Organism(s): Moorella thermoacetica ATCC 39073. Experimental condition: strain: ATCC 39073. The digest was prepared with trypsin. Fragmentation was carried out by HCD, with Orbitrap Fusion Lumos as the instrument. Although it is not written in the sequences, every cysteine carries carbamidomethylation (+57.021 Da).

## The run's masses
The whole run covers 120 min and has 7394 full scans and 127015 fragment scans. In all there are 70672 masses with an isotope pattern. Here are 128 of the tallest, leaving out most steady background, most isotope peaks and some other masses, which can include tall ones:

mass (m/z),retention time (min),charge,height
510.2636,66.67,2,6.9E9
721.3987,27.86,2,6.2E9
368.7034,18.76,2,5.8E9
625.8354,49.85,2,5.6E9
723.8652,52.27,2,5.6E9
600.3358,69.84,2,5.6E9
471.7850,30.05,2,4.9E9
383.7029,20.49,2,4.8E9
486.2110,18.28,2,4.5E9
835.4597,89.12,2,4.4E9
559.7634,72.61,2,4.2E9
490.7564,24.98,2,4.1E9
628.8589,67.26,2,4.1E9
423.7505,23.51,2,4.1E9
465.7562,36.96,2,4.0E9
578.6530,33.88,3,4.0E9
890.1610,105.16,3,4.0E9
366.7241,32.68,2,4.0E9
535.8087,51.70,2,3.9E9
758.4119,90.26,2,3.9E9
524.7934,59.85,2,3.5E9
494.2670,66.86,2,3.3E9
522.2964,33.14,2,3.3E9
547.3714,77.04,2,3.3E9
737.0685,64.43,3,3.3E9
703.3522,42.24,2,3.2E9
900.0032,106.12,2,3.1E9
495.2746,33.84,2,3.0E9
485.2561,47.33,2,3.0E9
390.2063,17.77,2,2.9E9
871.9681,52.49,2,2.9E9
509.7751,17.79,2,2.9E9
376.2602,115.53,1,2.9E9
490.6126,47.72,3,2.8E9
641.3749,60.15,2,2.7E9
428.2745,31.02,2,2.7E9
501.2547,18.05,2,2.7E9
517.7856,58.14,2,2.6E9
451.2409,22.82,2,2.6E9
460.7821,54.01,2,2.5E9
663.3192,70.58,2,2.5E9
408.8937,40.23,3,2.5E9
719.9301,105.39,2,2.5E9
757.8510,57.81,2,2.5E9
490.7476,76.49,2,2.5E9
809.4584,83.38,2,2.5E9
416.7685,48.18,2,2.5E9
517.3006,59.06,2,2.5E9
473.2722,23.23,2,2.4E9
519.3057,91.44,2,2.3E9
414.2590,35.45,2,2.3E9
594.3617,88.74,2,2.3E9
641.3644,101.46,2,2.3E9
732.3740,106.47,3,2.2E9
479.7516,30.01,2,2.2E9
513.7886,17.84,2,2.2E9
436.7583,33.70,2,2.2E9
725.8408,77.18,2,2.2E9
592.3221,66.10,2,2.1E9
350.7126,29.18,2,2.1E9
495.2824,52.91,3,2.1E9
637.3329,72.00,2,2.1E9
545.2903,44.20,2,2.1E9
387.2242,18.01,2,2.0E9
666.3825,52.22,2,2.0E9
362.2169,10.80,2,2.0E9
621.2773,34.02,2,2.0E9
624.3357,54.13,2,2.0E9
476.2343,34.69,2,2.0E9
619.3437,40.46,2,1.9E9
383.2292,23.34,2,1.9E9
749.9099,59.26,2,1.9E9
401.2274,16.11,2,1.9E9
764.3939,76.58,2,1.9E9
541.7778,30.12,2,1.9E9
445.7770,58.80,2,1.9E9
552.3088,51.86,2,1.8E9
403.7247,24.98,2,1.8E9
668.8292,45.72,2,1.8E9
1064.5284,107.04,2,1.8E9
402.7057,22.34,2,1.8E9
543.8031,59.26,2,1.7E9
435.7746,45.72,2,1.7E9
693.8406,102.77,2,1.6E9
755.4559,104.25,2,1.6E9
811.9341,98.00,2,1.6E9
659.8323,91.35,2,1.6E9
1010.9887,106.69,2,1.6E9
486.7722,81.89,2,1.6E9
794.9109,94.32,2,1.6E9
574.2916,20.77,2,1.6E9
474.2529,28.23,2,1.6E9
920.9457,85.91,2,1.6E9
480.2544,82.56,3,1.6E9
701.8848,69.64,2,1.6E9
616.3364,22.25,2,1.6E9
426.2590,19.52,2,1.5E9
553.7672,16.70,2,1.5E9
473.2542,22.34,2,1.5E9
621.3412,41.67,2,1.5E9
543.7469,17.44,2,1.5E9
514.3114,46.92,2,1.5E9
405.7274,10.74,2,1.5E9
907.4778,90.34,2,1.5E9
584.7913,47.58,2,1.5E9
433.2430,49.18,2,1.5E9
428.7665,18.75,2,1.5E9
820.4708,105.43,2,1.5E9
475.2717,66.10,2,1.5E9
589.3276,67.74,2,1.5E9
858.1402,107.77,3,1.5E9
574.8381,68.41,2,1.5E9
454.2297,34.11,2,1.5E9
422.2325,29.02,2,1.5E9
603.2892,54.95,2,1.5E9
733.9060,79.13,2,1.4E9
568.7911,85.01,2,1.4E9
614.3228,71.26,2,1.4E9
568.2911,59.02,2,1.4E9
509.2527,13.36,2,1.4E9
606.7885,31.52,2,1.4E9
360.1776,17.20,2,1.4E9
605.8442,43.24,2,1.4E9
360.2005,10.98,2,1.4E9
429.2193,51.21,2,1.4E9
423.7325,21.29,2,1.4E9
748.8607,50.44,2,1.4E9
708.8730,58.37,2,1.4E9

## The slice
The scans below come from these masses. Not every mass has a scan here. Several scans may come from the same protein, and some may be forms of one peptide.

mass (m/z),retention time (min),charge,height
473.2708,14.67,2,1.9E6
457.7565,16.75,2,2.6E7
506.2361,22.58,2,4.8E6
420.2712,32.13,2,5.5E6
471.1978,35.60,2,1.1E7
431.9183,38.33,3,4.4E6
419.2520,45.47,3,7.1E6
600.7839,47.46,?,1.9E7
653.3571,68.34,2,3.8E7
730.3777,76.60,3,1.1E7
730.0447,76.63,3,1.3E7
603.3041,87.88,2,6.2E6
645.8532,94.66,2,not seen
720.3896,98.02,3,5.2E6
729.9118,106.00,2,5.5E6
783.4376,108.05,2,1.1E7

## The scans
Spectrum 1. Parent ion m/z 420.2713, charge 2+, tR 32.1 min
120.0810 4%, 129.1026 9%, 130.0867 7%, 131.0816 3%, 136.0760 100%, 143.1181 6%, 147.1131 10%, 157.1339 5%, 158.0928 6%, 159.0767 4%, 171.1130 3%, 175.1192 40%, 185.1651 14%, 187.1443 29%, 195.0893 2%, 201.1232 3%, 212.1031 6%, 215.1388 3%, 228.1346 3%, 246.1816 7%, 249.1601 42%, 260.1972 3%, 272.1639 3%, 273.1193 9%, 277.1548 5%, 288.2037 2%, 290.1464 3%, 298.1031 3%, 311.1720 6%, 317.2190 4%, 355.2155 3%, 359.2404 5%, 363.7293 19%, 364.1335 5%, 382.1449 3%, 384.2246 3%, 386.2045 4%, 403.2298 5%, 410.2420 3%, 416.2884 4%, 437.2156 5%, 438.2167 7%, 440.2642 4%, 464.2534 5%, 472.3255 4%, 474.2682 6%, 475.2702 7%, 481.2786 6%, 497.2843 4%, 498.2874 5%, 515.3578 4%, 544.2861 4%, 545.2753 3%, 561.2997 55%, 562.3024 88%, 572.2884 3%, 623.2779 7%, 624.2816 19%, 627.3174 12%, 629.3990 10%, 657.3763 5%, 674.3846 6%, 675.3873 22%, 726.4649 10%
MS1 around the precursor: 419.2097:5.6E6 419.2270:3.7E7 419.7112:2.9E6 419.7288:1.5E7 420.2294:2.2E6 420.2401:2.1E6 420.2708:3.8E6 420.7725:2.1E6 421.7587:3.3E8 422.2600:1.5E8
Suggested sequence: IPNVVAVK - 90%
Peak identities:
120.0810 4% unknown, 129.1026 9% y1-H2O, 130.0867 7% y1-NH3, 131.0816 3% unknown, 136.0760 100% unknown, 143.1181 6% unknown, 147.1131 10% y1, 157.1339 5% unknown, 158.0928 6% unknown, 159.0767 4% unknown, 171.1130 3% unknown, 175.1192 40% unknown, 185.1651 14% unknown, 187.1443 29% unknown, 195.0893 2% unknown, 201.1232 3% unknown, 212.1031 6% unknown, 215.1388 3% unknown, 228.1346 3% unknown, 246.1816 7% y2, 249.1601 42% unknown, 260.1972 3% unknown, 272.1639 3% unknown, 273.1193 9% unknown, 277.1548 5% unknown, 288.2037 2% unknown, 290.1464 3% unknown, 298.1031 3% unknown, 311.1720 6% unknown, 317.2190 4% y3, 355.2155 3% y7-NH3^2+, 359.2404 5% unknown, 363.7293 19% y7^2+, 364.1335 5% unknown, 382.1449 3% unknown, 384.2246 3% unknown, 386.2045 4% unknown, 403.2298 5% unknown, 410.2420 3% unknown, 416.2884 4% y4, 437.2156 5% unknown, 438.2167 7% unknown, 440.2642 4% unknown, 464.2534 5% unknown, 472.3255 4% unknown, 474.2682 6% unknown, 475.2702 7% unknown, 481.2786 6% unknown, 497.2843 4% unknown, 498.2874 5% unknown, 515.3578 4% y5, 544.2861 4% unknown, 545.2753 3% unknown, 561.2997 55% unknown, 562.3024 88% unknown, 572.2884 3% unknown, 623.2779 7% unknown, 624.2816 19% unknown, 627.3174 12% unknown, 629.3990 10% y6, 657.3763 5% unknown, 674.3846 6% unknown, 675.3873 22% unknown, 726.4649 10% unknown
Probable second peptide in the scan: YLSALDR, 2+, precursor 419.23. Ions: y1 = 175.1192 | b2 = 277.1548 | y2 = 290.1464 | y3 = 403.2298 | y4 = 474.2682 | y5 = 561.2997 | y6 = 674.3846

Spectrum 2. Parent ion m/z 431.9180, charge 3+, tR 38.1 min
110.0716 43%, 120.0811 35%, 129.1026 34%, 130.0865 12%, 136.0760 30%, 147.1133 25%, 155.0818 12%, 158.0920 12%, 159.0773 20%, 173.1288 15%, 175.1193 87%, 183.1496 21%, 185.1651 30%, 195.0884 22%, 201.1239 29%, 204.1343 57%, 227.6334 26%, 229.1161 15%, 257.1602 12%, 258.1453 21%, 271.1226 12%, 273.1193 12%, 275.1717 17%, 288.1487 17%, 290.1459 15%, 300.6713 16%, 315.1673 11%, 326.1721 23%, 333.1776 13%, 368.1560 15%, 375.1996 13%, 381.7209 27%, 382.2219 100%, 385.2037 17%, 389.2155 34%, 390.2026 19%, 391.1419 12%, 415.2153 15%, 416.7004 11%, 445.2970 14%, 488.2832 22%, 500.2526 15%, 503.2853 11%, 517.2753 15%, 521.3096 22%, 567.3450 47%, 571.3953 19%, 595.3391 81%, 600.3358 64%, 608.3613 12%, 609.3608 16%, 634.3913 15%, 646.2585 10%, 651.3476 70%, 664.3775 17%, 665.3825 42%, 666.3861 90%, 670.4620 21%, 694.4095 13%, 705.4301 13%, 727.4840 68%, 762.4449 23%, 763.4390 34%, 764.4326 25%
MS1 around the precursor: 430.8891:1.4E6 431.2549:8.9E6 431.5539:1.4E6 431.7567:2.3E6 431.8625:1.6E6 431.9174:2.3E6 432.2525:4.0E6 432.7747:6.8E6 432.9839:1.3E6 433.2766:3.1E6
Suggested sequence: MRPPIVPLDQK - 99%
Peak identities:
110.0716 43% unknown, 120.0811 35% unknown, 129.1026 34% y1-H2O, 130.0865 12% y1-NH3, 136.0760 30% unknown, 147.1133 25% y1, 155.0818 12% unknown, 158.0920 12% unknown, 159.0773 20% unknown, 173.1288 15% unknown, 175.1193 87% unknown, 183.1496 21% unknown, 185.1651 30% unknown, 195.0884 22% unknown, 201.1239 29% unknown, 204.1343 57% unknown, 227.6334 26% unknown, 229.1161 15% unknown, 257.1602 12% y2-H2O, 258.1453 21% y2-NH3, 271.1226 12% b2-NH3, 273.1193 12% unknown, 275.1717 17% y2, 288.1487 17% b2, 290.1459 15% unknown, 300.6713 16% y5^2+, 315.1673 11% unknown, 326.1721 23% unknown, 333.1776 13% unknown, 368.1560 15% unknown, 375.1996 13% unknown, 381.7209 27% unknown, 382.2219 100% unknown, 385.2037 17% b3, 389.2155 34% unknown, 390.2026 19% y3, 391.1419 12% unknown, 415.2153 15% unknown, 416.7004 11% unknown, 445.2970 14% unknown, 488.2832 22% unknown, 500.2526 15% unknown, 503.2853 11% y4, 517.2753 15% unknown, 521.3096 22% unknown, 567.3450 47% a5, 571.3953 19% unknown, 595.3391 81% b5, 600.3358 64% y5, 608.3613 12% unknown, 609.3608 16% unknown, 634.3913 15% unknown, 646.2585 10% unknown, 651.3476 70% unknown, 664.3775 17% unknown, 665.3825 42% unknown, 666.3861 90% unknown, 670.4620 21% unknown, 694.4095 13% b6, 705.4301 13% unknown, 727.4840 68% unknown, 762.4449 23% unknown, 763.4390 34% unknown, 764.4326 25% unknown

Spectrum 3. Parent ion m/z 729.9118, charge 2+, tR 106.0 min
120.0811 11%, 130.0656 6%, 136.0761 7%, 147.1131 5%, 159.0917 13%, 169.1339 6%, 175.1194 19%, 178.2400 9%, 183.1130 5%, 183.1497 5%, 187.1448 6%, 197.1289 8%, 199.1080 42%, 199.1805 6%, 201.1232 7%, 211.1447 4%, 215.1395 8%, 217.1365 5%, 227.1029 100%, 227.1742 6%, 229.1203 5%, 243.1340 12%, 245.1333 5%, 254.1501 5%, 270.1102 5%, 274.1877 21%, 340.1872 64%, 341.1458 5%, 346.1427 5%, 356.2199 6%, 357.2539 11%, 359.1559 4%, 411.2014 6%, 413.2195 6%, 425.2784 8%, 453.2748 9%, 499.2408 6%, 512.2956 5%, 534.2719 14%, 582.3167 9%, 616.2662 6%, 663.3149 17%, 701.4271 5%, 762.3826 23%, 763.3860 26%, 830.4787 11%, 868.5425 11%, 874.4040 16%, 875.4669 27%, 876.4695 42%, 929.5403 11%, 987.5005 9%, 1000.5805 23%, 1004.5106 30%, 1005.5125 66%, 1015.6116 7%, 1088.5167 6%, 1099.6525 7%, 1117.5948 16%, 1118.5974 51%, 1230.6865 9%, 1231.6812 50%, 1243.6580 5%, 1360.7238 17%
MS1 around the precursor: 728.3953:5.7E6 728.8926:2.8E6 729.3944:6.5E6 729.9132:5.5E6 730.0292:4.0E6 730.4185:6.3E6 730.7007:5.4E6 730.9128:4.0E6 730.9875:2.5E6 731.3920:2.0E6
Suggested sequence: unassigned
Seems to contain ions of: ESAAVAVESGLIVGR, 2+, precursor 729.40. Ions: y1 = 175.1194 | b4 = 359.1559 | y7 = 701.4271 | y8 = 830.4787 | y9 = 929.5403 | y10 = 1000.5805 | y11 = 1099.6525

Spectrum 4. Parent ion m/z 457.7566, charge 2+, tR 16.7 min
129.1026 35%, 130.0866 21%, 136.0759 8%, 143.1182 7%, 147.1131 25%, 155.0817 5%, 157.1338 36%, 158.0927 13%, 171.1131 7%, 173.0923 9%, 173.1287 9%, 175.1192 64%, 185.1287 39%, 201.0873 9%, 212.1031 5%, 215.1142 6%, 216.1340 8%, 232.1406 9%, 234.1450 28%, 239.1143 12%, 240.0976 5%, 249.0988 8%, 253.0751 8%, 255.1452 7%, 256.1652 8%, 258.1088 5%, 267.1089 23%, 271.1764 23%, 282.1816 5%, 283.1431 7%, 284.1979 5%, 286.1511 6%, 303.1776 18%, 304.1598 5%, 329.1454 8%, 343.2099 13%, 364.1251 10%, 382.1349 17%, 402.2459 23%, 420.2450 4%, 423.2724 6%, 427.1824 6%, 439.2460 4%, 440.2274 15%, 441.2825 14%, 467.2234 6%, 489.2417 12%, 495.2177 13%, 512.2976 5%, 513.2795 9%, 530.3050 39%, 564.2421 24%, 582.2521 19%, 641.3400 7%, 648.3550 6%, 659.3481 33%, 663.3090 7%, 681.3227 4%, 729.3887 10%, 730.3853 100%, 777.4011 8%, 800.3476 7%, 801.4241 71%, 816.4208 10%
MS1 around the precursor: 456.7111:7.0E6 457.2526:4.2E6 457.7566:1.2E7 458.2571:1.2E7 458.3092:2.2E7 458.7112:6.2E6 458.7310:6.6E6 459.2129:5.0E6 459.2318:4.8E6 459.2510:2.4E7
Suggested sequence: IAAEQVAGR - 99%
Peak identities:
129.1026 35% unknown, 130.0866 21% unknown, 136.0759 8% unknown, 143.1182 7% internal VA-CO, 147.1131 25% unknown, 155.0817 5% unknown, 157.1338 36% a2, 158.0927 13% y1-NH3, 171.1131 7% internal VA, 173.0923 9% internal AE-CO, 173.1287 9% unknown, 175.1192 64% y1, 185.1287 39% b2, 201.0873 9% internal AE, 212.1031 5% unknown, 215.1142 6% y2-NH3, 216.1340 8% unknown, 232.1406 9% y2, 234.1450 28% unknown, 239.1143 12% unknown, 240.0976 5% internal EQ-H2O, 249.0988 8% unknown, 253.0751 8% unknown, 255.1452 7% unknown, 256.1652 8% b3, 258.1088 5% internal EQ, 267.1089 23% unknown, 271.1764 23% unknown, 282.1816 5% unknown, 283.1431 7% unknown, 284.1979 5% unknown, 286.1511 6% y3-NH3, 303.1776 18% y3, 304.1598 5% unknown, 329.1454 8% internal AEQ, 343.2099 13% unknown, 364.1251 10% unknown, 382.1349 17% unknown, 402.2459 23% y4, 420.2450 4% unknown, 423.2724 6% unknown, 427.1824 6% unknown, 439.2460 4% unknown, 440.2274 15% unknown, 441.2825 14% unknown, 467.2234 6% unknown, 489.2417 12% unknown, 495.2177 13% unknown, 512.2976 5% unknown, 513.2795 9% y5-NH3, 530.3050 39% y5, 564.2421 24% unknown, 582.2521 19% unknown, 641.3400 7% y6-H2O, 648.3550 6% unknown, 659.3481 33% y6, 663.3090 7% unknown, 681.3227 4% unknown, 729.3887 10% unknown, 730.3853 100% y7, 777.4011 8% unknown, 800.3476 7% unknown, 801.4241 71% y8, 816.4208 10% unknown

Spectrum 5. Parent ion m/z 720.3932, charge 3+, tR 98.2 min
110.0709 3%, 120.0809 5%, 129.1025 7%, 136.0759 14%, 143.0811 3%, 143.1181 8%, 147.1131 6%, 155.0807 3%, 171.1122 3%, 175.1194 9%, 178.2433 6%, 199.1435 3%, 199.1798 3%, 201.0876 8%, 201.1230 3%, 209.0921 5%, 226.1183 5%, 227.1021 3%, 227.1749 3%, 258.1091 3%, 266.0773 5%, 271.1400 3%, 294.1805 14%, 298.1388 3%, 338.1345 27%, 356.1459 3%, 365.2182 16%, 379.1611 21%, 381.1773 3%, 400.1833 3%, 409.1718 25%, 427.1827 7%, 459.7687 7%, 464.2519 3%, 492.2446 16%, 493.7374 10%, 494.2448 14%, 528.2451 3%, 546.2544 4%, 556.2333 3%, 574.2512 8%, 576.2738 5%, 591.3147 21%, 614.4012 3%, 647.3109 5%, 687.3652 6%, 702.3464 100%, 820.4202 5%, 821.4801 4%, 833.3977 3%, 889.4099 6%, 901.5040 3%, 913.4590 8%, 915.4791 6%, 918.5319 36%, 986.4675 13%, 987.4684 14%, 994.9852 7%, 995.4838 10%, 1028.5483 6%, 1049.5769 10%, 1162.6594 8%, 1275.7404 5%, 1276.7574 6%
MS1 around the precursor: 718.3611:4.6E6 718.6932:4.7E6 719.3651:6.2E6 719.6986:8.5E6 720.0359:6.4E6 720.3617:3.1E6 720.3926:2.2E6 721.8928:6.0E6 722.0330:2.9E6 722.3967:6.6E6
Suggested sequence: AAQEAGADGILLMPPHIWLR - 90%
Peak identities:
110.0709 3% H immonium, 120.0809 5% unknown, 129.1025 7% unknown, 136.0759 14% unknown, 143.0811 3% b2, 143.1181 8% unknown, 147.1131 6% unknown, 155.0807 3% unknown, 171.1122 3% unknown, 175.1194 9% y1, 178.2433 6% unknown, 199.1435 3% unknown, 199.1798 3% unknown, 201.0876 8% unknown, 201.1230 3% unknown, 209.0921 5% unknown, 226.1183 5% unknown, 227.1021 3% unknown, 227.1749 3% unknown, 258.1091 3% unknown, 266.0773 5% unknown, 271.1400 3% b3, 294.1805 14% unknown, 298.1388 3% unknown, 338.1345 27% unknown, 356.1459 3% unknown, 365.2182 16% unknown, 379.1611 21% unknown, 381.1773 3% unknown, 400.1833 3% b4, 409.1718 25% unknown, 427.1827 7% unknown, 459.7687 7% y7^2+, 464.2519 3% unknown, 492.2446 16% unknown, 493.7374 10% unknown, 494.2448 14% unknown, 528.2451 3% b6, 546.2544 4% unknown, 556.2333 3% unknown, 574.2512 8% unknown, 576.2738 5% unknown, 591.3147 21% unknown, 614.4012 3% unknown, 647.3109 5% unknown, 687.3652 6% unknown, 702.3464 100% unknown, 820.4202 5% unknown, 821.4801 4% y6, 833.3977 3% unknown, 889.4099 6% unknown, 901.5040 3% y7-NH3, 913.4590 8% unknown, 915.4791 6% unknown, 918.5319 36% y7, 986.4675 13% unknown, 987.4684 14% unknown, 994.9852 7% unknown, 995.4838 10% unknown, 1028.5483 6% unknown, 1049.5769 10% y8, 1162.6594 8% y9, 1275.7404 5% y10, 1276.7574 6% unknown

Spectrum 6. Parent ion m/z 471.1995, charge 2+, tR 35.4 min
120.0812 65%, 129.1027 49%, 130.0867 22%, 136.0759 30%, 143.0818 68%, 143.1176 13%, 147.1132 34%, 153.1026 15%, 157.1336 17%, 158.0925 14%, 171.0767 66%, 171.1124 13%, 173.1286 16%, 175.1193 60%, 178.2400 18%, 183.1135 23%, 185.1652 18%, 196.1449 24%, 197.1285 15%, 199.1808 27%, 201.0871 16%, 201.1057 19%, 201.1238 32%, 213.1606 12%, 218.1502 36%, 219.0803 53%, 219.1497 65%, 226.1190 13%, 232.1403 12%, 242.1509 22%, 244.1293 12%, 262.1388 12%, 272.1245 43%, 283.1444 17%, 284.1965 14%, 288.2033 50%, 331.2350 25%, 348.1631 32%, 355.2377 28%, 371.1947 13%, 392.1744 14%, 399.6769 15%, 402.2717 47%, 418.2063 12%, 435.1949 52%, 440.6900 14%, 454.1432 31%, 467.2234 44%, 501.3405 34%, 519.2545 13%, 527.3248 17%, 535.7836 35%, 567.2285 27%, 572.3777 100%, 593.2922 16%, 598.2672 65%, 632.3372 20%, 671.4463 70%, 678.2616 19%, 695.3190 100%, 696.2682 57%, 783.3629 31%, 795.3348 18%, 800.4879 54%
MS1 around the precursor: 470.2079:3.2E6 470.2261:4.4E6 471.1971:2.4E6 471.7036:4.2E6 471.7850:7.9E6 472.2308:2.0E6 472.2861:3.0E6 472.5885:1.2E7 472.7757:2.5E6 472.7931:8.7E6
Suggested sequence: DMPMYER - 90%
Peak identities:
120.0812 65% unknown, 129.1027 49% unknown, 130.0867 22% unknown, 136.0759 30% Y immonium, 143.0818 68% unknown, 143.1176 13% unknown, 147.1132 34% unknown, 153.1026 15% unknown, 157.1336 17% unknown, 158.0925 14% y1-NH3, 171.0767 66% unknown, 171.1124 13% unknown, 173.1286 16% unknown, 175.1193 60% y1, 178.2400 18% unknown, 183.1135 23% unknown, 185.1652 18% unknown, 196.1449 24% unknown, 197.1285 15% unknown, 199.1808 27% unknown, 201.0871 16% unknown, 201.1057 19% unknown, 201.1238 32% unknown, 213.1606 12% unknown, 218.1502 36% unknown, 219.0803 53% a2, 219.1497 65% unknown, 226.1190 13% unknown, 232.1403 12% unknown, 242.1509 22% unknown, 244.1293 12% unknown, 262.1388 12% unknown, 272.1245 43% unknown, 283.1444 17% unknown, 284.1965 14% unknown, 288.2033 50% unknown, 331.2350 25% unknown, 348.1631 32% y5^2+, 355.2377 28% unknown, 371.1947 13% unknown, 392.1744 14% unknown, 399.6769 15% unknown, 402.2717 47% unknown, 418.2063 12% unknown, 435.1949 52% unknown, 440.6900 14% unknown, 454.1432 31% unknown, 467.2234 44% y3, 501.3405 34% unknown, 519.2545 13% unknown, 527.3248 17% unknown, 535.7836 35% unknown, 567.2285 27% unknown, 572.3777 100% unknown, 593.2922 16% unknown, 598.2672 65% y4, 632.3372 20% unknown, 671.4463 70% unknown, 678.2616 19% unknown, 695.3190 100% y5, 696.2682 57% unknown, 783.3629 31% unknown, 795.3348 18% unknown, 800.4879 54% unknown
Probable second peptide in the scan: AAEVAVALAK, 2+, precursor 471.78. Ions: b2 = 143.0818 | y1 = 147.1132 | y2 = 218.1502 | b3 = 272.1245 | y3 = 331.2350 | b4 = 371.1947 | y4 = 402.2717 | y5 = 501.3405 | y6 = 572.3777 | y7 = 671.4463 | y8 = 800.4879

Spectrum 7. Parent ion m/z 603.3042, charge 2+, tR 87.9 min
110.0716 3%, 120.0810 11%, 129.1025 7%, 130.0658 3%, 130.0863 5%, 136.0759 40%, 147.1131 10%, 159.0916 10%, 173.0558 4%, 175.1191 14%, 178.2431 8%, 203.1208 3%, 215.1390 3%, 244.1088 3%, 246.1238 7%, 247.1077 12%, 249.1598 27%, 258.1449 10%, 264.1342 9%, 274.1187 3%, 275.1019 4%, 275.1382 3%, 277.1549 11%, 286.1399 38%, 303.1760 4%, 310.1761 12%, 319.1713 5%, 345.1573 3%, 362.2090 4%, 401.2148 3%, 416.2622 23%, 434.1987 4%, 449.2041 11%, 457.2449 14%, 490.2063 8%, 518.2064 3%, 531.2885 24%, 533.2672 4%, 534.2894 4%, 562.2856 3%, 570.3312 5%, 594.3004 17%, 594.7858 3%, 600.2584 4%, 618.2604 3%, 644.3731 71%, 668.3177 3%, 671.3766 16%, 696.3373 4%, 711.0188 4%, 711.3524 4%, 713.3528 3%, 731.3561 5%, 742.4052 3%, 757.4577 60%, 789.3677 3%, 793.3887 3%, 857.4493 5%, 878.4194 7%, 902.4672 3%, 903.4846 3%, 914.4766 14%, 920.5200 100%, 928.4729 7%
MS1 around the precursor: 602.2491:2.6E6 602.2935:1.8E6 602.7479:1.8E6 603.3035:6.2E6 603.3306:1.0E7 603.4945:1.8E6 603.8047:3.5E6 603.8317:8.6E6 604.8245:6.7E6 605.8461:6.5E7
Suggested sequence: QYGWTIFYK - 99%
Peak identities:
110.0716 3% unknown, 120.0810 11% F immonium, 129.1025 7% y1-H2O, 130.0658 3% unknown, 130.0863 5% y1-NH3, 136.0759 40% Y immonium, 147.1131 10% y1, 159.0916 10% W immonium, 173.0558 4% unknown, 175.1191 14% unknown, 178.2431 8% unknown, 203.1208 3% unknown, 215.1390 3% unknown, 244.1088 3% unknown, 246.1238 7% unknown, 247.1077 12% unknown, 249.1598 27% unknown, 258.1449 10% unknown, 264.1342 9% a2, 274.1187 3% b2-H2O, 275.1019 4% b2-NH3, 275.1382 3% unknown, 277.1549 11% y4-NH3^2+, 286.1399 38% unknown, 303.1760 4% unknown, 310.1761 12% y2, 319.1713 5% unknown, 345.1573 3% internal GWT, 362.2090 4% internal TIF, 401.2148 3% unknown, 416.2622 23% unknown, 434.1987 4% unknown, 449.2041 11% unknown, 457.2449 14% y3, 490.2063 8% unknown, 518.2064 3% b4-NH3, 531.2885 24% unknown, 533.2672 4% unknown, 534.2894 4% unknown, 562.2856 3% unknown, 570.3312 5% y4, 594.3004 17% precursor-H2O^2+, 594.7858 3% precursor-NH3^2+, 600.2584 4% unknown, 618.2604 3% unknown, 644.3731 71% unknown, 668.3177 3% unknown, 671.3766 16% y5, 696.3373 4% unknown, 711.0188 4% unknown, 711.3524 4% unknown, 713.3528 3% unknown, 731.3561 5% b6-H2O, 742.4052 3% unknown, 757.4577 60% unknown, 789.3677 3% unknown, 793.3887 3% unknown, 857.4493 5% y6, 878.4194 7% b7-H2O, 902.4672 3% unknown, 903.4846 3% unknown, 914.4766 14% y7, 920.5200 100% unknown, 928.4729 7% unknown

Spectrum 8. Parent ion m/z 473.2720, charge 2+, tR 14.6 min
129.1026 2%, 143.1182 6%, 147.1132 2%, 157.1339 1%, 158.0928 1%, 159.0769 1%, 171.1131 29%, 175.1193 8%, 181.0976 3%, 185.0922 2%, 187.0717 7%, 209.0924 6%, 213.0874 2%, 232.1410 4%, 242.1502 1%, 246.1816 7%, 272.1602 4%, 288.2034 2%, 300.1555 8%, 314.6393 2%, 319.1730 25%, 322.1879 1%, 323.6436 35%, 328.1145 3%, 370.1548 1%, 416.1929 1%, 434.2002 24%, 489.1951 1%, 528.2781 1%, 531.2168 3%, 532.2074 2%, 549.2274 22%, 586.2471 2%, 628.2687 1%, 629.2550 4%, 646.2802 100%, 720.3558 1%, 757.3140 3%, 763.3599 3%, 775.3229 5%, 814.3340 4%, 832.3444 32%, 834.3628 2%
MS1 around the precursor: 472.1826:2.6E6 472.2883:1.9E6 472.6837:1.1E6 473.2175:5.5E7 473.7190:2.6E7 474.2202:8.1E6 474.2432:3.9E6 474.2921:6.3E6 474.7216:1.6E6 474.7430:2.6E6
Suggested sequence: none found
Seems to contain ions of: LGEPDDSGR, 2+, precursor 473.22. Ions: b2 = 171.1131 | y1 = 175.1193 | y2 = 232.1410 | b3 = 300.1555 | y3 = 319.1730 | y4 = 434.2002 | y5 = 549.2274 | y6 = 646.2802 | y7 = 775.3229 | y8 = 832.3444

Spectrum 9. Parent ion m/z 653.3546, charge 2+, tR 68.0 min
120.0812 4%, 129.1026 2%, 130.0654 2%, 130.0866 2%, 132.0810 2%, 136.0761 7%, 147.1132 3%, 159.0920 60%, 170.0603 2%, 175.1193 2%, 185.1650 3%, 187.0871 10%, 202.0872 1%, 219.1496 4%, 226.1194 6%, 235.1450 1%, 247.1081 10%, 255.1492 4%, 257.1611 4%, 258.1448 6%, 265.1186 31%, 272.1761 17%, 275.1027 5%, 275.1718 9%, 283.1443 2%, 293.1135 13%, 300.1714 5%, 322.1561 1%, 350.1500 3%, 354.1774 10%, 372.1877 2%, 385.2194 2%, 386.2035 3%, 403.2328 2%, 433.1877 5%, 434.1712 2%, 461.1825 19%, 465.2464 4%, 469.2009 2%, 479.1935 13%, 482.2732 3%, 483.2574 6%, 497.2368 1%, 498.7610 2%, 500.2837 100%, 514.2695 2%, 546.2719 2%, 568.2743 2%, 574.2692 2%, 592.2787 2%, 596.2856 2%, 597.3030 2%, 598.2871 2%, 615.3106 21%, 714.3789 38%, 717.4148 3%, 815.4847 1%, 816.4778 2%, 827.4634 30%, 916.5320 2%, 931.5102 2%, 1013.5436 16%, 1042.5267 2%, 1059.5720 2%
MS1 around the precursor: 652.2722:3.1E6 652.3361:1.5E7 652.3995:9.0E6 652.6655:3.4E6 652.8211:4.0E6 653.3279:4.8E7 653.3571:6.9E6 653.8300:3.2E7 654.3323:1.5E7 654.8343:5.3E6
Suggested sequence: FVQDVASAIDIK - 90%
Peak identities:
120.0812 4% F immonium, 129.1026 2% y1-H2O, 130.0654 2% unknown, 130.0866 2% y1-NH3, 132.0810 2% unknown, 136.0761 7% unknown, 147.1132 3% y1, 159.0920 60% unknown, 170.0603 2% unknown, 175.1193 2% unknown, 185.1650 3% unknown, 187.0871 10% unknown, 202.0872 1% unknown, 219.1496 4% a2, 226.1194 6% unknown, 235.1450 1% unknown, 247.1081 10% unknown, 255.1492 4% unknown, 257.1611 4% unknown, 258.1448 6% unknown, 265.1186 31% unknown, 272.1761 17% unknown, 275.1027 5% unknown, 275.1718 9% unknown, 283.1443 2% unknown, 293.1135 13% unknown, 300.1714 5% unknown, 322.1561 1% unknown, 350.1500 3% unknown, 354.1774 10% unknown, 372.1877 2% unknown, 385.2194 2% unknown, 386.2035 3% unknown, 403.2328 2% unknown, 433.1877 5% unknown, 434.1712 2% unknown, 461.1825 19% unknown, 465.2464 4% unknown, 469.2009 2% unknown, 479.1935 13% unknown, 482.2732 3% unknown, 483.2574 6% unknown, 497.2368 1% unknown, 498.7610 2% unknown, 500.2837 100% unknown, 514.2695 2% unknown, 546.2719 2% unknown, 568.2743 2% unknown, 574.2692 2% unknown, 592.2787 2% unknown, 596.2856 2% unknown, 597.3030 2% unknown, 598.2871 2% unknown, 615.3106 21% unknown, 714.3789 38% unknown, 717.4148 3% y7, 815.4847 1% unknown, 816.4778 2% y8, 827.4634 30% unknown, 916.5320 2% unknown, 931.5102 2% y9, 1013.5436 16% unknown, 1042.5267 2% unknown, 1059.5720 2% y10
Probable second peptide in the scan: EYWIVDPQQK, 2+, precursor 653.33. Ions: y2 = 275.1718 | b2 = 293.1135 | y3 = 403.2328 | b3 = 479.1935 | y4 = 500.2837 | b4 = 592.2787 | y5 = 615.3106 | y6 = 714.3789 | y7 = 827.4634 | y8 = 1013.5436

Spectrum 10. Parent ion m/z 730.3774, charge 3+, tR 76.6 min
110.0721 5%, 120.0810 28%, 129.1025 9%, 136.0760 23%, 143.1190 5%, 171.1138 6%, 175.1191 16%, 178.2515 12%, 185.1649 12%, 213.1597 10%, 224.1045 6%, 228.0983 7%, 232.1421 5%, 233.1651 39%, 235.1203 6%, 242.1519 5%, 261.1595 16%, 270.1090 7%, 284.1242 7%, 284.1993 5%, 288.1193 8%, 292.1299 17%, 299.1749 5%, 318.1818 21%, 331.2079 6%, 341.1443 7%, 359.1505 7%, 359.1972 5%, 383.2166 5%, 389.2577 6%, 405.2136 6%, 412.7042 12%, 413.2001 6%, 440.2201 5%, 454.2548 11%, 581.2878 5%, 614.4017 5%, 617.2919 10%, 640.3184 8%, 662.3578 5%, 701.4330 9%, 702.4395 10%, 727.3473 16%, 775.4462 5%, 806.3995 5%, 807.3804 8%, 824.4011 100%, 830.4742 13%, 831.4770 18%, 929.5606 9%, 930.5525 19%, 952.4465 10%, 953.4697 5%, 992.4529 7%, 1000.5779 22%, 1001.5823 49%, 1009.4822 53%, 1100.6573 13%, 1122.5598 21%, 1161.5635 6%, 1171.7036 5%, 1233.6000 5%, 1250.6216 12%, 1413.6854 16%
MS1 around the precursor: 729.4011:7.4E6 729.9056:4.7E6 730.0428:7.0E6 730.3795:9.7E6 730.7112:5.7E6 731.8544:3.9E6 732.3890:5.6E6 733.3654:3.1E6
Suggested sequence: LFGVSSAIYQIGQPSGEAHAR isolated at M+1 - 99%
Peak identities:
110.0721 5% H immonium, 120.0810 28% F immonium, 129.1025 9% unknown, 136.0760 23% Y immonium, 143.1190 5% internal IG-CO, 171.1138 6% internal IG, 175.1191 16% y1, 178.2515 12% unknown, 185.1649 12% unknown, 213.1597 10% unknown, 224.1045 6% unknown, 228.0983 7% unknown, 232.1421 5% unknown, 233.1651 39% a2, 235.1203 6% unknown, 242.1519 5% internal QI, 261.1595 16% b2, 270.1090 7% unknown, 284.1242 7% unknown, 284.1993 5% unknown, 288.1193 8% unknown, 292.1299 17% internal YQ, 299.1749 5% unknown, 318.1818 21% b3, 331.2079 6% unknown, 341.1443 7% unknown, 359.1505 7% unknown, 359.1972 5% unknown, 383.2166 5% y3, 389.2577 6% unknown, 405.2136 6% internal IYQ, 412.7042 12% y8^2+, 413.2001 6% unknown, 440.2201 5% unknown, 454.2548 11% y4, 581.2878 5% unknown, 614.4017 5% unknown, 617.2919 10% unknown, 640.3184 8% y6, 662.3578 5% b7, 701.4330 9% unknown, 702.4395 10% unknown, 727.3473 16% y7, 775.4462 5% unknown, 806.3995 5% y8-H2O, 807.3804 8% y8-NH3, 824.4011 100% y8, 830.4742 13% unknown, 831.4770 18% unknown, 929.5606 9% unknown, 930.5525 19% unknown, 952.4465 10% unknown, 953.4697 5% unknown, 992.4529 7% y10-NH3, 1000.5779 22% unknown, 1001.5823 49% unknown, 1009.4822 53% y10, 1100.6573 13% unknown, 1122.5598 21% y11, 1161.5635 6% unknown, 1171.7036 5% unknown, 1233.6000 5% y12-NH3, 1250.6216 12% y12, 1413.6854 16% y13

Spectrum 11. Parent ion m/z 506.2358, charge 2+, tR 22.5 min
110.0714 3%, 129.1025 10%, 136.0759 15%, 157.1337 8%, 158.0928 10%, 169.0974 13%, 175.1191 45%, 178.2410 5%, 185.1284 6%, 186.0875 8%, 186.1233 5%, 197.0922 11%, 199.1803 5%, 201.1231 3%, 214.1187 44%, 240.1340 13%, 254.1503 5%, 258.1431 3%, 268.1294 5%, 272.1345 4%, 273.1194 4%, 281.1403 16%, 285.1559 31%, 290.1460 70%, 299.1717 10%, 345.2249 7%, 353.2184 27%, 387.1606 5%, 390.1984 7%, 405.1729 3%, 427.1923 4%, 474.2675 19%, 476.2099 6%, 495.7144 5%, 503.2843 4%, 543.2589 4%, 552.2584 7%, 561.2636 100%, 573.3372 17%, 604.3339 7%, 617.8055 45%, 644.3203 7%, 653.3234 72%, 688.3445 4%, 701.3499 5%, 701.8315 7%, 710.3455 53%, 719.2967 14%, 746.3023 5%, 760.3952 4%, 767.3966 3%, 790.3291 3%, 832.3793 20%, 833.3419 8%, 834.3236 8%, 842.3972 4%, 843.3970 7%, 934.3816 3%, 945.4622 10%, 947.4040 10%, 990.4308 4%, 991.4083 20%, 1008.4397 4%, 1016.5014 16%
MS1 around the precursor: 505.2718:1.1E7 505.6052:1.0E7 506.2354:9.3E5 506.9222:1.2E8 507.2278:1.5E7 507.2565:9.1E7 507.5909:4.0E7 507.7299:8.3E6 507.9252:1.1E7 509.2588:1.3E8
Suggested sequence: EDYTINEK - 90%
Peak identities:
110.0714 3% unknown, 129.1025 10% y1-H2O, 136.0759 15% Y immonium, 157.1337 8% unknown, 158.0928 10% unknown, 169.0974 13% unknown, 175.1191 45% unknown, 178.2410 5% unknown, 185.1284 6% unknown, 186.0875 8% unknown, 186.1233 5% unknown, 197.0922 11% unknown, 199.1803 5% unknown, 201.1231 3% unknown, 214.1187 44% unknown, 240.1340 13% unknown, 254.1503 5% unknown, 258.1431 3% y2-H2O, 268.1294 5% unknown, 272.1345 4% unknown, 273.1194 4% unknown, 281.1403 16% unknown, 285.1559 31% unknown, 290.1460 70% unknown, 299.1717 10% unknown, 345.2249 7% unknown, 353.2184 27% unknown, 387.1606 5% unknown, 390.1984 7% y3, 405.1729 3% unknown, 427.1923 4% unknown, 474.2675 19% unknown, 476.2099 6% unknown, 495.7144 5% unknown, 503.2843 4% y4, 543.2589 4% unknown, 552.2584 7% unknown, 561.2636 100% unknown, 573.3372 17% unknown, 604.3339 7% y5, 617.8055 45% unknown, 644.3203 7% unknown, 653.3234 72% unknown, 688.3445 4% unknown, 701.3499 5% unknown, 701.8315 7% unknown, 710.3455 53% unknown, 719.2967 14% b6-NH3, 746.3023 5% unknown, 760.3952 4% unknown, 767.3966 3% y6, 790.3291 3% unknown, 832.3793 20% unknown, 833.3419 8% unknown, 834.3236 8% unknown, 842.3972 4% unknown, 843.3970 7% unknown, 934.3816 3% unknown, 945.4622 10% unknown, 947.4040 10% unknown, 990.4308 4% unknown, 991.4083 20% unknown, 1008.4397 4% unknown, 1016.5014 16% unknown
Probable second peptide in the scan: TKGEPGTGNVVEAVR, 3+, precursor 505.27. Ions: y1 = 175.1191 | y3 = 345.2249 | y4 = 474.2675 | y5 = 573.3372 | b9 = 842.3972

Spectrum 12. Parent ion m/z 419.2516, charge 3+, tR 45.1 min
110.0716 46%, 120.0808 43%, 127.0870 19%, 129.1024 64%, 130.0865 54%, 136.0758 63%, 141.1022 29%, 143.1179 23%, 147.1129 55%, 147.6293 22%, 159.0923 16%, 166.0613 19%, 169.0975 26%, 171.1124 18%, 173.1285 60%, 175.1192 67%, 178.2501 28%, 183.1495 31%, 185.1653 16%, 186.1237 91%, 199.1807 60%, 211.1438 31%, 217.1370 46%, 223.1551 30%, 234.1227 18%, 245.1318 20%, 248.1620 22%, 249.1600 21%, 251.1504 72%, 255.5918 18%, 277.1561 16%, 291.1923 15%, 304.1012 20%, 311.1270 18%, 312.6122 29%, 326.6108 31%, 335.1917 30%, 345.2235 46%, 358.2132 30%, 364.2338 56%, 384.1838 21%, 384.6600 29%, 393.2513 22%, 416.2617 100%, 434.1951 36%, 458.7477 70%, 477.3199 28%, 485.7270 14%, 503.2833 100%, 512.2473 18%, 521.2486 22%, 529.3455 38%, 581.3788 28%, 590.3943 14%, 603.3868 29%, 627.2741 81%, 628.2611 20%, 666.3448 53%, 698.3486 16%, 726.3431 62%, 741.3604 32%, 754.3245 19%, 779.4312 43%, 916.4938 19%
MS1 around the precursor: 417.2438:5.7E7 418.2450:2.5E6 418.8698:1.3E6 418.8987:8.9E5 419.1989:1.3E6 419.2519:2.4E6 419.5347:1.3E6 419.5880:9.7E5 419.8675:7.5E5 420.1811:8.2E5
Suggested sequence: IIIHLYPASTK - 99%
Peak identities:
110.0716 46% H immonium, 120.0808 43% unknown, 127.0870 19% unknown, 129.1024 64% y1-H2O, 130.0865 54% y1-NH3, 136.0758 63% Y immonium, 141.1022 29% unknown, 143.1179 23% unknown, 147.1129 55% y1, 147.6293 22% unknown, 159.0923 16% y3-H2O^2+, 166.0613 19% unknown, 169.0975 26% unknown, 171.1124 18% unknown, 173.1285 60% unknown, 175.1192 67% unknown, 178.2501 28% unknown, 183.1495 31% unknown, 185.1653 16% unknown, 186.1237 91% unknown, 199.1807 60% a2, 211.1438 31% unknown, 217.1370 46% unknown, 223.1551 30% unknown, 234.1227 18% unknown, 245.1318 20% unknown, 248.1620 22% y2, 249.1600 21% unknown, 251.1504 72% unknown, 255.5918 18% unknown, 277.1561 16% unknown, 291.1923 15% unknown, 304.1012 20% unknown, 311.1270 18% unknown, 312.6122 29% unknown, 326.6108 31% unknown, 335.1917 30% y3, 345.2235 46% unknown, 358.2132 30% unknown, 364.2338 56% internal IIH, 384.1838 21% unknown, 384.6600 29% unknown, 393.2513 22% unknown, 416.2617 100% unknown, 434.1951 36% unknown, 458.7477 70% y8^2+, 477.3199 28% b4, 485.7270 14% unknown, 503.2833 100% y5, 512.2473 18% unknown, 521.2486 22% unknown, 529.3455 38% unknown, 581.3788 28% unknown, 590.3943 14% b5, 603.3868 29% unknown, 627.2741 81% unknown, 628.2611 20% unknown, 666.3448 53% y6, 698.3486 16% unknown, 726.3431 62% unknown, 741.3604 32% unknown, 754.3245 19% unknown, 779.4312 43% y7, 916.4938 19% y8

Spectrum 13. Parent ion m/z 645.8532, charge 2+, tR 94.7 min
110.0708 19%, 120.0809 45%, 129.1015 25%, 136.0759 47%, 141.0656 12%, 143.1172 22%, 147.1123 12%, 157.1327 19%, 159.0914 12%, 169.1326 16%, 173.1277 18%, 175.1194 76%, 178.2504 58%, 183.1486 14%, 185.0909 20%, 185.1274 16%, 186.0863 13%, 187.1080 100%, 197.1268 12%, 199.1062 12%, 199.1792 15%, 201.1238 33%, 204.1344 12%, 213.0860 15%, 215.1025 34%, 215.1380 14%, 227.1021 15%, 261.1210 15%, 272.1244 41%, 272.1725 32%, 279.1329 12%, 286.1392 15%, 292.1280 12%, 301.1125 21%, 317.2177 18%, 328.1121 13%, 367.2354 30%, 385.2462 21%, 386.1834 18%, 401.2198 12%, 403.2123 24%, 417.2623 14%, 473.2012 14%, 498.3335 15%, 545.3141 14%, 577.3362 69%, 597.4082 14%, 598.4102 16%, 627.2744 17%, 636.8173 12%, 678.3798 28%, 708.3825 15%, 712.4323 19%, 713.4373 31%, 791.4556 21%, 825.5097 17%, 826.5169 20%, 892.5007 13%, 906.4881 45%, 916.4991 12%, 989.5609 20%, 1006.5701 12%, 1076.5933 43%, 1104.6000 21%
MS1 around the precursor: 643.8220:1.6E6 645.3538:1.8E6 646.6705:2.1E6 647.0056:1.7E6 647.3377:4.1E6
Suggested sequence: DVGLDLTPYLGK - 99%
Peak identities:
110.0708 19% unknown, 120.0809 45% unknown, 129.1015 25% y1-H2O, 136.0759 47% Y immonium, 141.0656 12% unknown, 143.1172 22% unknown, 147.1123 12% y1, 157.1327 19% unknown, 159.0914 12% unknown, 169.1326 16% unknown, 173.1277 18% unknown, 175.1194 76% unknown, 178.2504 58% unknown, 183.1486 14% unknown, 185.0909 20% unknown, 185.1274 16% unknown, 186.0863 13% unknown, 187.1080 100% a2, 197.1268 12% unknown, 199.1062 12% unknown, 199.1792 15% unknown, 201.1238 33% unknown, 204.1344 12% y2, 213.0860 15% unknown, 215.1025 34% b2, 215.1380 14% unknown, 227.1021 15% unknown, 261.1210 15% unknown, 272.1244 41% b3, 272.1725 32% unknown, 279.1329 12% unknown, 286.1392 15% internal GLD, 292.1280 12% unknown, 301.1125 21% unknown, 317.2177 18% y3, 328.1121 13% unknown, 367.2354 30% unknown, 385.2462 21% unknown, 386.1834 18% unknown, 401.2198 12% unknown, 403.2123 24% unknown, 417.2623 14% unknown, 473.2012 14% unknown, 498.3335 15% unknown, 545.3141 14% unknown, 577.3362 69% y5, 597.4082 14% unknown, 598.4102 16% unknown, 627.2744 17% unknown, 636.8173 12% unknown, 678.3798 28% y6, 708.3825 15% unknown, 712.4323 19% unknown, 713.4373 31% unknown, 791.4556 21% y7, 825.5097 17% unknown, 826.5169 20% unknown, 892.5007 13% unknown, 906.4881 45% y8, 916.4991 12% unknown, 989.5609 20% unknown, 1006.5701 12% unknown, 1076.5933 43% y10, 1104.6000 21% unknown

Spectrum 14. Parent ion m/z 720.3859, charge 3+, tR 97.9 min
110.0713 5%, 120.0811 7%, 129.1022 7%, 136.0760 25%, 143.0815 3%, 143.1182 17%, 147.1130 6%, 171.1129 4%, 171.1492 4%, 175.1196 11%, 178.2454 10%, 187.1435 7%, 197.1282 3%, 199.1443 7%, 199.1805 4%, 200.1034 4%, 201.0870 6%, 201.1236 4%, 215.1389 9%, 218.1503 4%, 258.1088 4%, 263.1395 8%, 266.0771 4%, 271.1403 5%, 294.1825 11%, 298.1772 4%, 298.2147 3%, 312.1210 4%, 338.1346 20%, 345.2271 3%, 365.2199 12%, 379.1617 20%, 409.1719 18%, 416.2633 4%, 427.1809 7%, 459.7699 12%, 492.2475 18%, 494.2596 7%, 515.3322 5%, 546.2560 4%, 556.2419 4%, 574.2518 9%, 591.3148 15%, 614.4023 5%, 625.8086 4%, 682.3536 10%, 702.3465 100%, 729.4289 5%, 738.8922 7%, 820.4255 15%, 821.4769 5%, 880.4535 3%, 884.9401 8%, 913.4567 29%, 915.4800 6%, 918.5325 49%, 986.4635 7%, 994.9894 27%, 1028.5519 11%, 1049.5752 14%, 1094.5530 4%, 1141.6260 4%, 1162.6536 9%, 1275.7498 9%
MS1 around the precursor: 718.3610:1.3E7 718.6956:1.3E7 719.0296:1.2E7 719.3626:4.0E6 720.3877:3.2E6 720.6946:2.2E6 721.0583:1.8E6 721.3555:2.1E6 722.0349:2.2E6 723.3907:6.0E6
The same precursor as scan 5 and at about the same time. The peaks in common include that scan's b3, y1, y6, y7, y7^2+, y8, y9 and y10.
Suggested sequence: AAQEAGADGILLMPPHIWLR - 90%
Peak identities:
110.0713 5% H immonium, 120.0811 7% unknown, 129.1022 7% unknown, 136.0760 25% unknown, 143.0815 3% b2, 143.1182 17% unknown, 147.1130 6% unknown, 171.1129 4% unknown, 171.1492 4% unknown, 175.1196 11% y1, 178.2454 10% unknown, 187.1435 7% unknown, 197.1282 3% unknown, 199.1443 7% unknown, 199.1805 4% unknown, 200.1034 4% unknown, 201.0870 6% unknown, 201.1236 4% unknown, 215.1389 9% unknown, 218.1503 4% unknown, 258.1088 4% unknown, 263.1395 8% unknown, 266.0771 4% unknown, 271.1403 5% b3, 294.1825 11% y4^2+, 298.1772 4% unknown, 298.2147 3% unknown, 312.1210 4% unknown, 338.1346 20% unknown, 345.2271 3% unknown, 365.2199 12% unknown, 379.1617 20% unknown, 409.1719 18% unknown, 416.2633 4% unknown, 427.1809 7% unknown, 459.7699 12% y7^2+, 492.2475 18% unknown, 494.2596 7% unknown, 515.3322 5% unknown, 546.2560 4% unknown, 556.2419 4% unknown, 574.2518 9% unknown, 591.3148 15% unknown, 614.4023 5% unknown, 625.8086 4% unknown, 682.3536 10% unknown, 702.3465 100% unknown, 729.4289 5% unknown, 738.8922 7% unknown, 820.4255 15% unknown, 821.4769 5% y6, 880.4535 3% unknown, 884.9401 8% unknown, 913.4567 29% unknown, 915.4800 6% unknown, 918.5325 49% y7, 986.4635 7% unknown, 994.9894 27% unknown, 1028.5519 11% unknown, 1049.5752 14% y8, 1094.5530 4% unknown, 1141.6260 4% unknown, 1162.6536 9% y9, 1275.7498 9% y10

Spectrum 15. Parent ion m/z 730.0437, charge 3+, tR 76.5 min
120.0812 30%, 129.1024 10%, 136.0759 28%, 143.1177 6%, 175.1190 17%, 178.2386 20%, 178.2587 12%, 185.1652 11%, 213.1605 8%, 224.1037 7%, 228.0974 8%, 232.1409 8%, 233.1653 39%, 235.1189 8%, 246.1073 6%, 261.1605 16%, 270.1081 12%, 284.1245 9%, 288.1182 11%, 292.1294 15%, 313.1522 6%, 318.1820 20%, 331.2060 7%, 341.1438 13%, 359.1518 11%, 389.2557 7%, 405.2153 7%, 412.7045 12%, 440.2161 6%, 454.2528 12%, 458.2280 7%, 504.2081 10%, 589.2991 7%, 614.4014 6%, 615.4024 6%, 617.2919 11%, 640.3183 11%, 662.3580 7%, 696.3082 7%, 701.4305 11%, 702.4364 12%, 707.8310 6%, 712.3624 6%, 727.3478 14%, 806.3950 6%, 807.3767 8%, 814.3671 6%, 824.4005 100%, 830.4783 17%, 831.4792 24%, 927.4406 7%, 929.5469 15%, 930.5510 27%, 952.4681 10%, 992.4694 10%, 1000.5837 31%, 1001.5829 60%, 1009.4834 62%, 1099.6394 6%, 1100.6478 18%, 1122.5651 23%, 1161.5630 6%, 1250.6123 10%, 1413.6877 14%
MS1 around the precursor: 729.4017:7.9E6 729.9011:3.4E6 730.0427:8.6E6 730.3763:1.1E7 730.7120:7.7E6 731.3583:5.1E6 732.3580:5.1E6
Suggested sequence: LFGVSSAIYQIGQPSGEAHAR - 99%
Peak identities:
120.0812 30% F immonium, 129.1024 10% unknown, 136.0759 28% Y immonium, 143.1177 6% unknown, 175.1190 17% y1, 178.2386 20% unknown, 178.2587 12% unknown, 185.1652 11% unknown, 213.1605 8% unknown, 224.1037 7% unknown, 228.0974 8% internal SSA-H2O, 232.1409 8% unknown, 233.1653 39% a2, 235.1189 8% unknown, 246.1073 6% internal SSA, 261.1605 16% b2, 270.1081 12% unknown, 284.1245 9% unknown, 288.1182 11% unknown, 292.1294 15% internal YQ, 313.1522 6% internal QPS, 318.1820 20% b3, 331.2060 7% unknown, 341.1438 13% unknown, 359.1518 11% unknown, 389.2557 7% unknown, 405.2153 7% internal IYQ, 412.7045 12% y8^2+, 440.2161 6% unknown, 454.2528 12% y4, 458.2280 7% unknown, 504.2081 10% unknown, 589.2991 7% unknown, 614.4014 6% unknown, 615.4024 6% unknown, 617.2919 11% unknown, 640.3183 11% y6, 662.3580 7% b7, 696.3082 7% unknown, 701.4305 11% unknown, 702.4364 12% unknown, 707.8310 6% unknown, 712.3624 6% unknown, 727.3478 14% y7, 806.3950 6% y8-H2O, 807.3767 8% y8-NH3, 814.3671 6% unknown, 824.4005 100% y8, 830.4783 17% unknown, 831.4792 24% unknown, 927.4406 7% unknown, 929.5469 15% unknown, 930.5510 27% unknown, 952.4681 10% y9, 992.4694 10% unknown, 1000.5837 31% unknown, 1001.5829 60% unknown, 1009.4834 62% y10, 1099.6394 6% unknown, 1100.6478 18% unknown, 1122.5651 23% y11, 1161.5630 6% unknown, 1250.6123 10% unknown, 1413.6877 14% y13
Probable second peptide in the scan: ESAAVAVESGLIVGR, 2+, precursor 729.40. Ions: y2 = 232.1409 | b3 = 288.1182 | b5 = 458.2280 | y6 = 614.4014 | y7 = 701.4305 | y8 = 830.4783 | y9 = 929.5469 | y10 = 1000.5837

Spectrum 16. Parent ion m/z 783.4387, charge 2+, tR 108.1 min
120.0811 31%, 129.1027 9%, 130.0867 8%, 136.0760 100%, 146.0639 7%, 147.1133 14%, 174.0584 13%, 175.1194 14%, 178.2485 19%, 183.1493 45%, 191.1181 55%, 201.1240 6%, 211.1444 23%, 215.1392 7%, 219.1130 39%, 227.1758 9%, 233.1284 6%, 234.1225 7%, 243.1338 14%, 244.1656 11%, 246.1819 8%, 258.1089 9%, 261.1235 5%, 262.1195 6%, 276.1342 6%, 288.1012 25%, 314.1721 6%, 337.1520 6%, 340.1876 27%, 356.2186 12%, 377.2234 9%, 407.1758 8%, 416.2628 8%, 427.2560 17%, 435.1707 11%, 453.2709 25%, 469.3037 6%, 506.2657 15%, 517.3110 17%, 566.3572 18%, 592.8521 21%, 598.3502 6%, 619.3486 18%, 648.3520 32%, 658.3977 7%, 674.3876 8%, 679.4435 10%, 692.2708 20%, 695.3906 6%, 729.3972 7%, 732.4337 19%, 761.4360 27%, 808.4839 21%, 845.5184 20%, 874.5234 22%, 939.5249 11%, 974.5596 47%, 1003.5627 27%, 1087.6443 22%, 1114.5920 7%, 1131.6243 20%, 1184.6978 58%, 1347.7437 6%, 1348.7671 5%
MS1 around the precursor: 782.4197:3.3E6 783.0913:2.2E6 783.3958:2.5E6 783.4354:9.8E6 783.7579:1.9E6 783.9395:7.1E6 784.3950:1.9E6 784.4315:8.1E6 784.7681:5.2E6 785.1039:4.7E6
Suggested sequence: AFYPIELLLEMVK - 99%
Peak identities:
120.0811 31% F immonium, 129.1027 9% y1-H2O, 130.0867 8% y1-NH3, 136.0760 100% Y immonium, 146.0639 7% unknown, 147.1133 14% y1, 174.0584 13% unknown, 175.1194 14% unknown, 178.2485 19% unknown, 183.1493 45% internal PI-CO, 191.1181 55% a2, 201.1240 6% unknown, 211.1444 23% internal PI, 215.1392 7% internal IE-CO, 219.1130 39% b2, 227.1758 9% internal LL, 233.1284 6% internal YP-CO, 234.1225 7% unknown, 243.1338 14% internal IE, 244.1656 11% unknown, 246.1819 8% y2, 258.1089 9% unknown, 261.1235 5% internal YP, 262.1195 6% unknown, 276.1342 6% unknown, 288.1012 25% unknown, 314.1721 6% unknown, 337.1520 6% unknown, 340.1876 27% internal PIE, 356.2186 12% internal IEL, 377.2234 9% y3, 407.1758 8% unknown, 416.2628 8% unknown, 427.2560 17% unknown, 435.1707 11% unknown, 453.2709 25% internal PIEL, 469.3037 6% internal IELL, 506.2657 15% y4, 517.3110 17% unknown, 566.3572 18% internal PIELL, 592.8521 21% y10^2+, 598.3502 6% unknown, 619.3486 18% y5, 648.3520 32% unknown, 658.3977 7% unknown, 674.3876 8% y11^2+, 679.4435 10% internal PIELLL, 692.2708 20% unknown, 695.3906 6% unknown, 729.3972 7% unknown, 732.4337 19% y6, 761.4360 27% unknown, 808.4839 21% unknown, 845.5184 20% y7, 874.5234 22% unknown, 939.5249 11% unknown, 974.5596 47% y8, 1003.5627 27% unknown, 1087.6443 22% y9, 1114.5920 7% unknown, 1131.6243 20% unknown, 1184.6978 58% y10, 1347.7437 6% unknown, 1348.7671 5% unknown

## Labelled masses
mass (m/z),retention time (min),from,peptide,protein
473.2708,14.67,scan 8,no label,-
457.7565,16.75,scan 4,IAAEQVAGR,Dihydrodipicolinate synthetase (Q2RKS9)
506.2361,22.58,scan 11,EDYTINEK,Dihydrodipicolinate synthetase (Q2RKS9)
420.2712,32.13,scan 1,IPNVVAVK,Dihydrodipicolinate synthetase (Q2RKS9)
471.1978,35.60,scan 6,DMPMYER,Dihydrodipicolinate synthetase (Q2RKS9)
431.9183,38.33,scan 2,MRPPIVPLDQK,Dihydrodipicolinate synthetase (Q2RKS9)
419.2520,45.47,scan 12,IIIHLYPASTK,Dihydrodipicolinate synthetase (Q2RKS9)
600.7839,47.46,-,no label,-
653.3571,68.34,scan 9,FVQDVASAIDIK,Dihydrodipicolinate synthetase (Q2RKS9)
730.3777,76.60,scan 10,LFGVSSAIYQIGQPSGEAHAR isolated at M+1,Dihydrodipicolinate synthetase (Q2RKS9)
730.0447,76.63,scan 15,LFGVSSAIYQIGQPSGEAHAR,Dihydrodipicolinate synthetase (Q2RKS9)
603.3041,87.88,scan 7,QYGWTIFYK,DUF4830 domain-containing protein (Q2RMD5)
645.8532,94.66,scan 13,DVGLDLTPYLGK,DUF4830 domain-containing protein (Q2RMD5)
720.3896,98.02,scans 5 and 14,AAQEAGADGILLMPPHIWLR,Dihydrodipicolinate synthetase (Q2RKS9)
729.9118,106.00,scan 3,no label,-
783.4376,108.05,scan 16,AFYPIELLLEMVK,Dihydrodipicolinate synthetase (Q2RKS9)

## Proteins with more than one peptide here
- Scans 1, 2, 4, 5, 6, 9, 10, 11, 12, 14, 15 and 16: 10 peptides of Dihydrodipicolinate synthetase (Moth_0631, Q2RKS9). These scans cover residues 18-25, 68-76, 97-116, 127-170, 175-181, 248-268 and 284-294 of its 314 residues.
- Scans 7 and 13: 2 peptides of DUF4830 domain-containing protein (Moth_0065, Q2RMD5). These scans cover residues 161-169 and 203-214 of its 426 residues.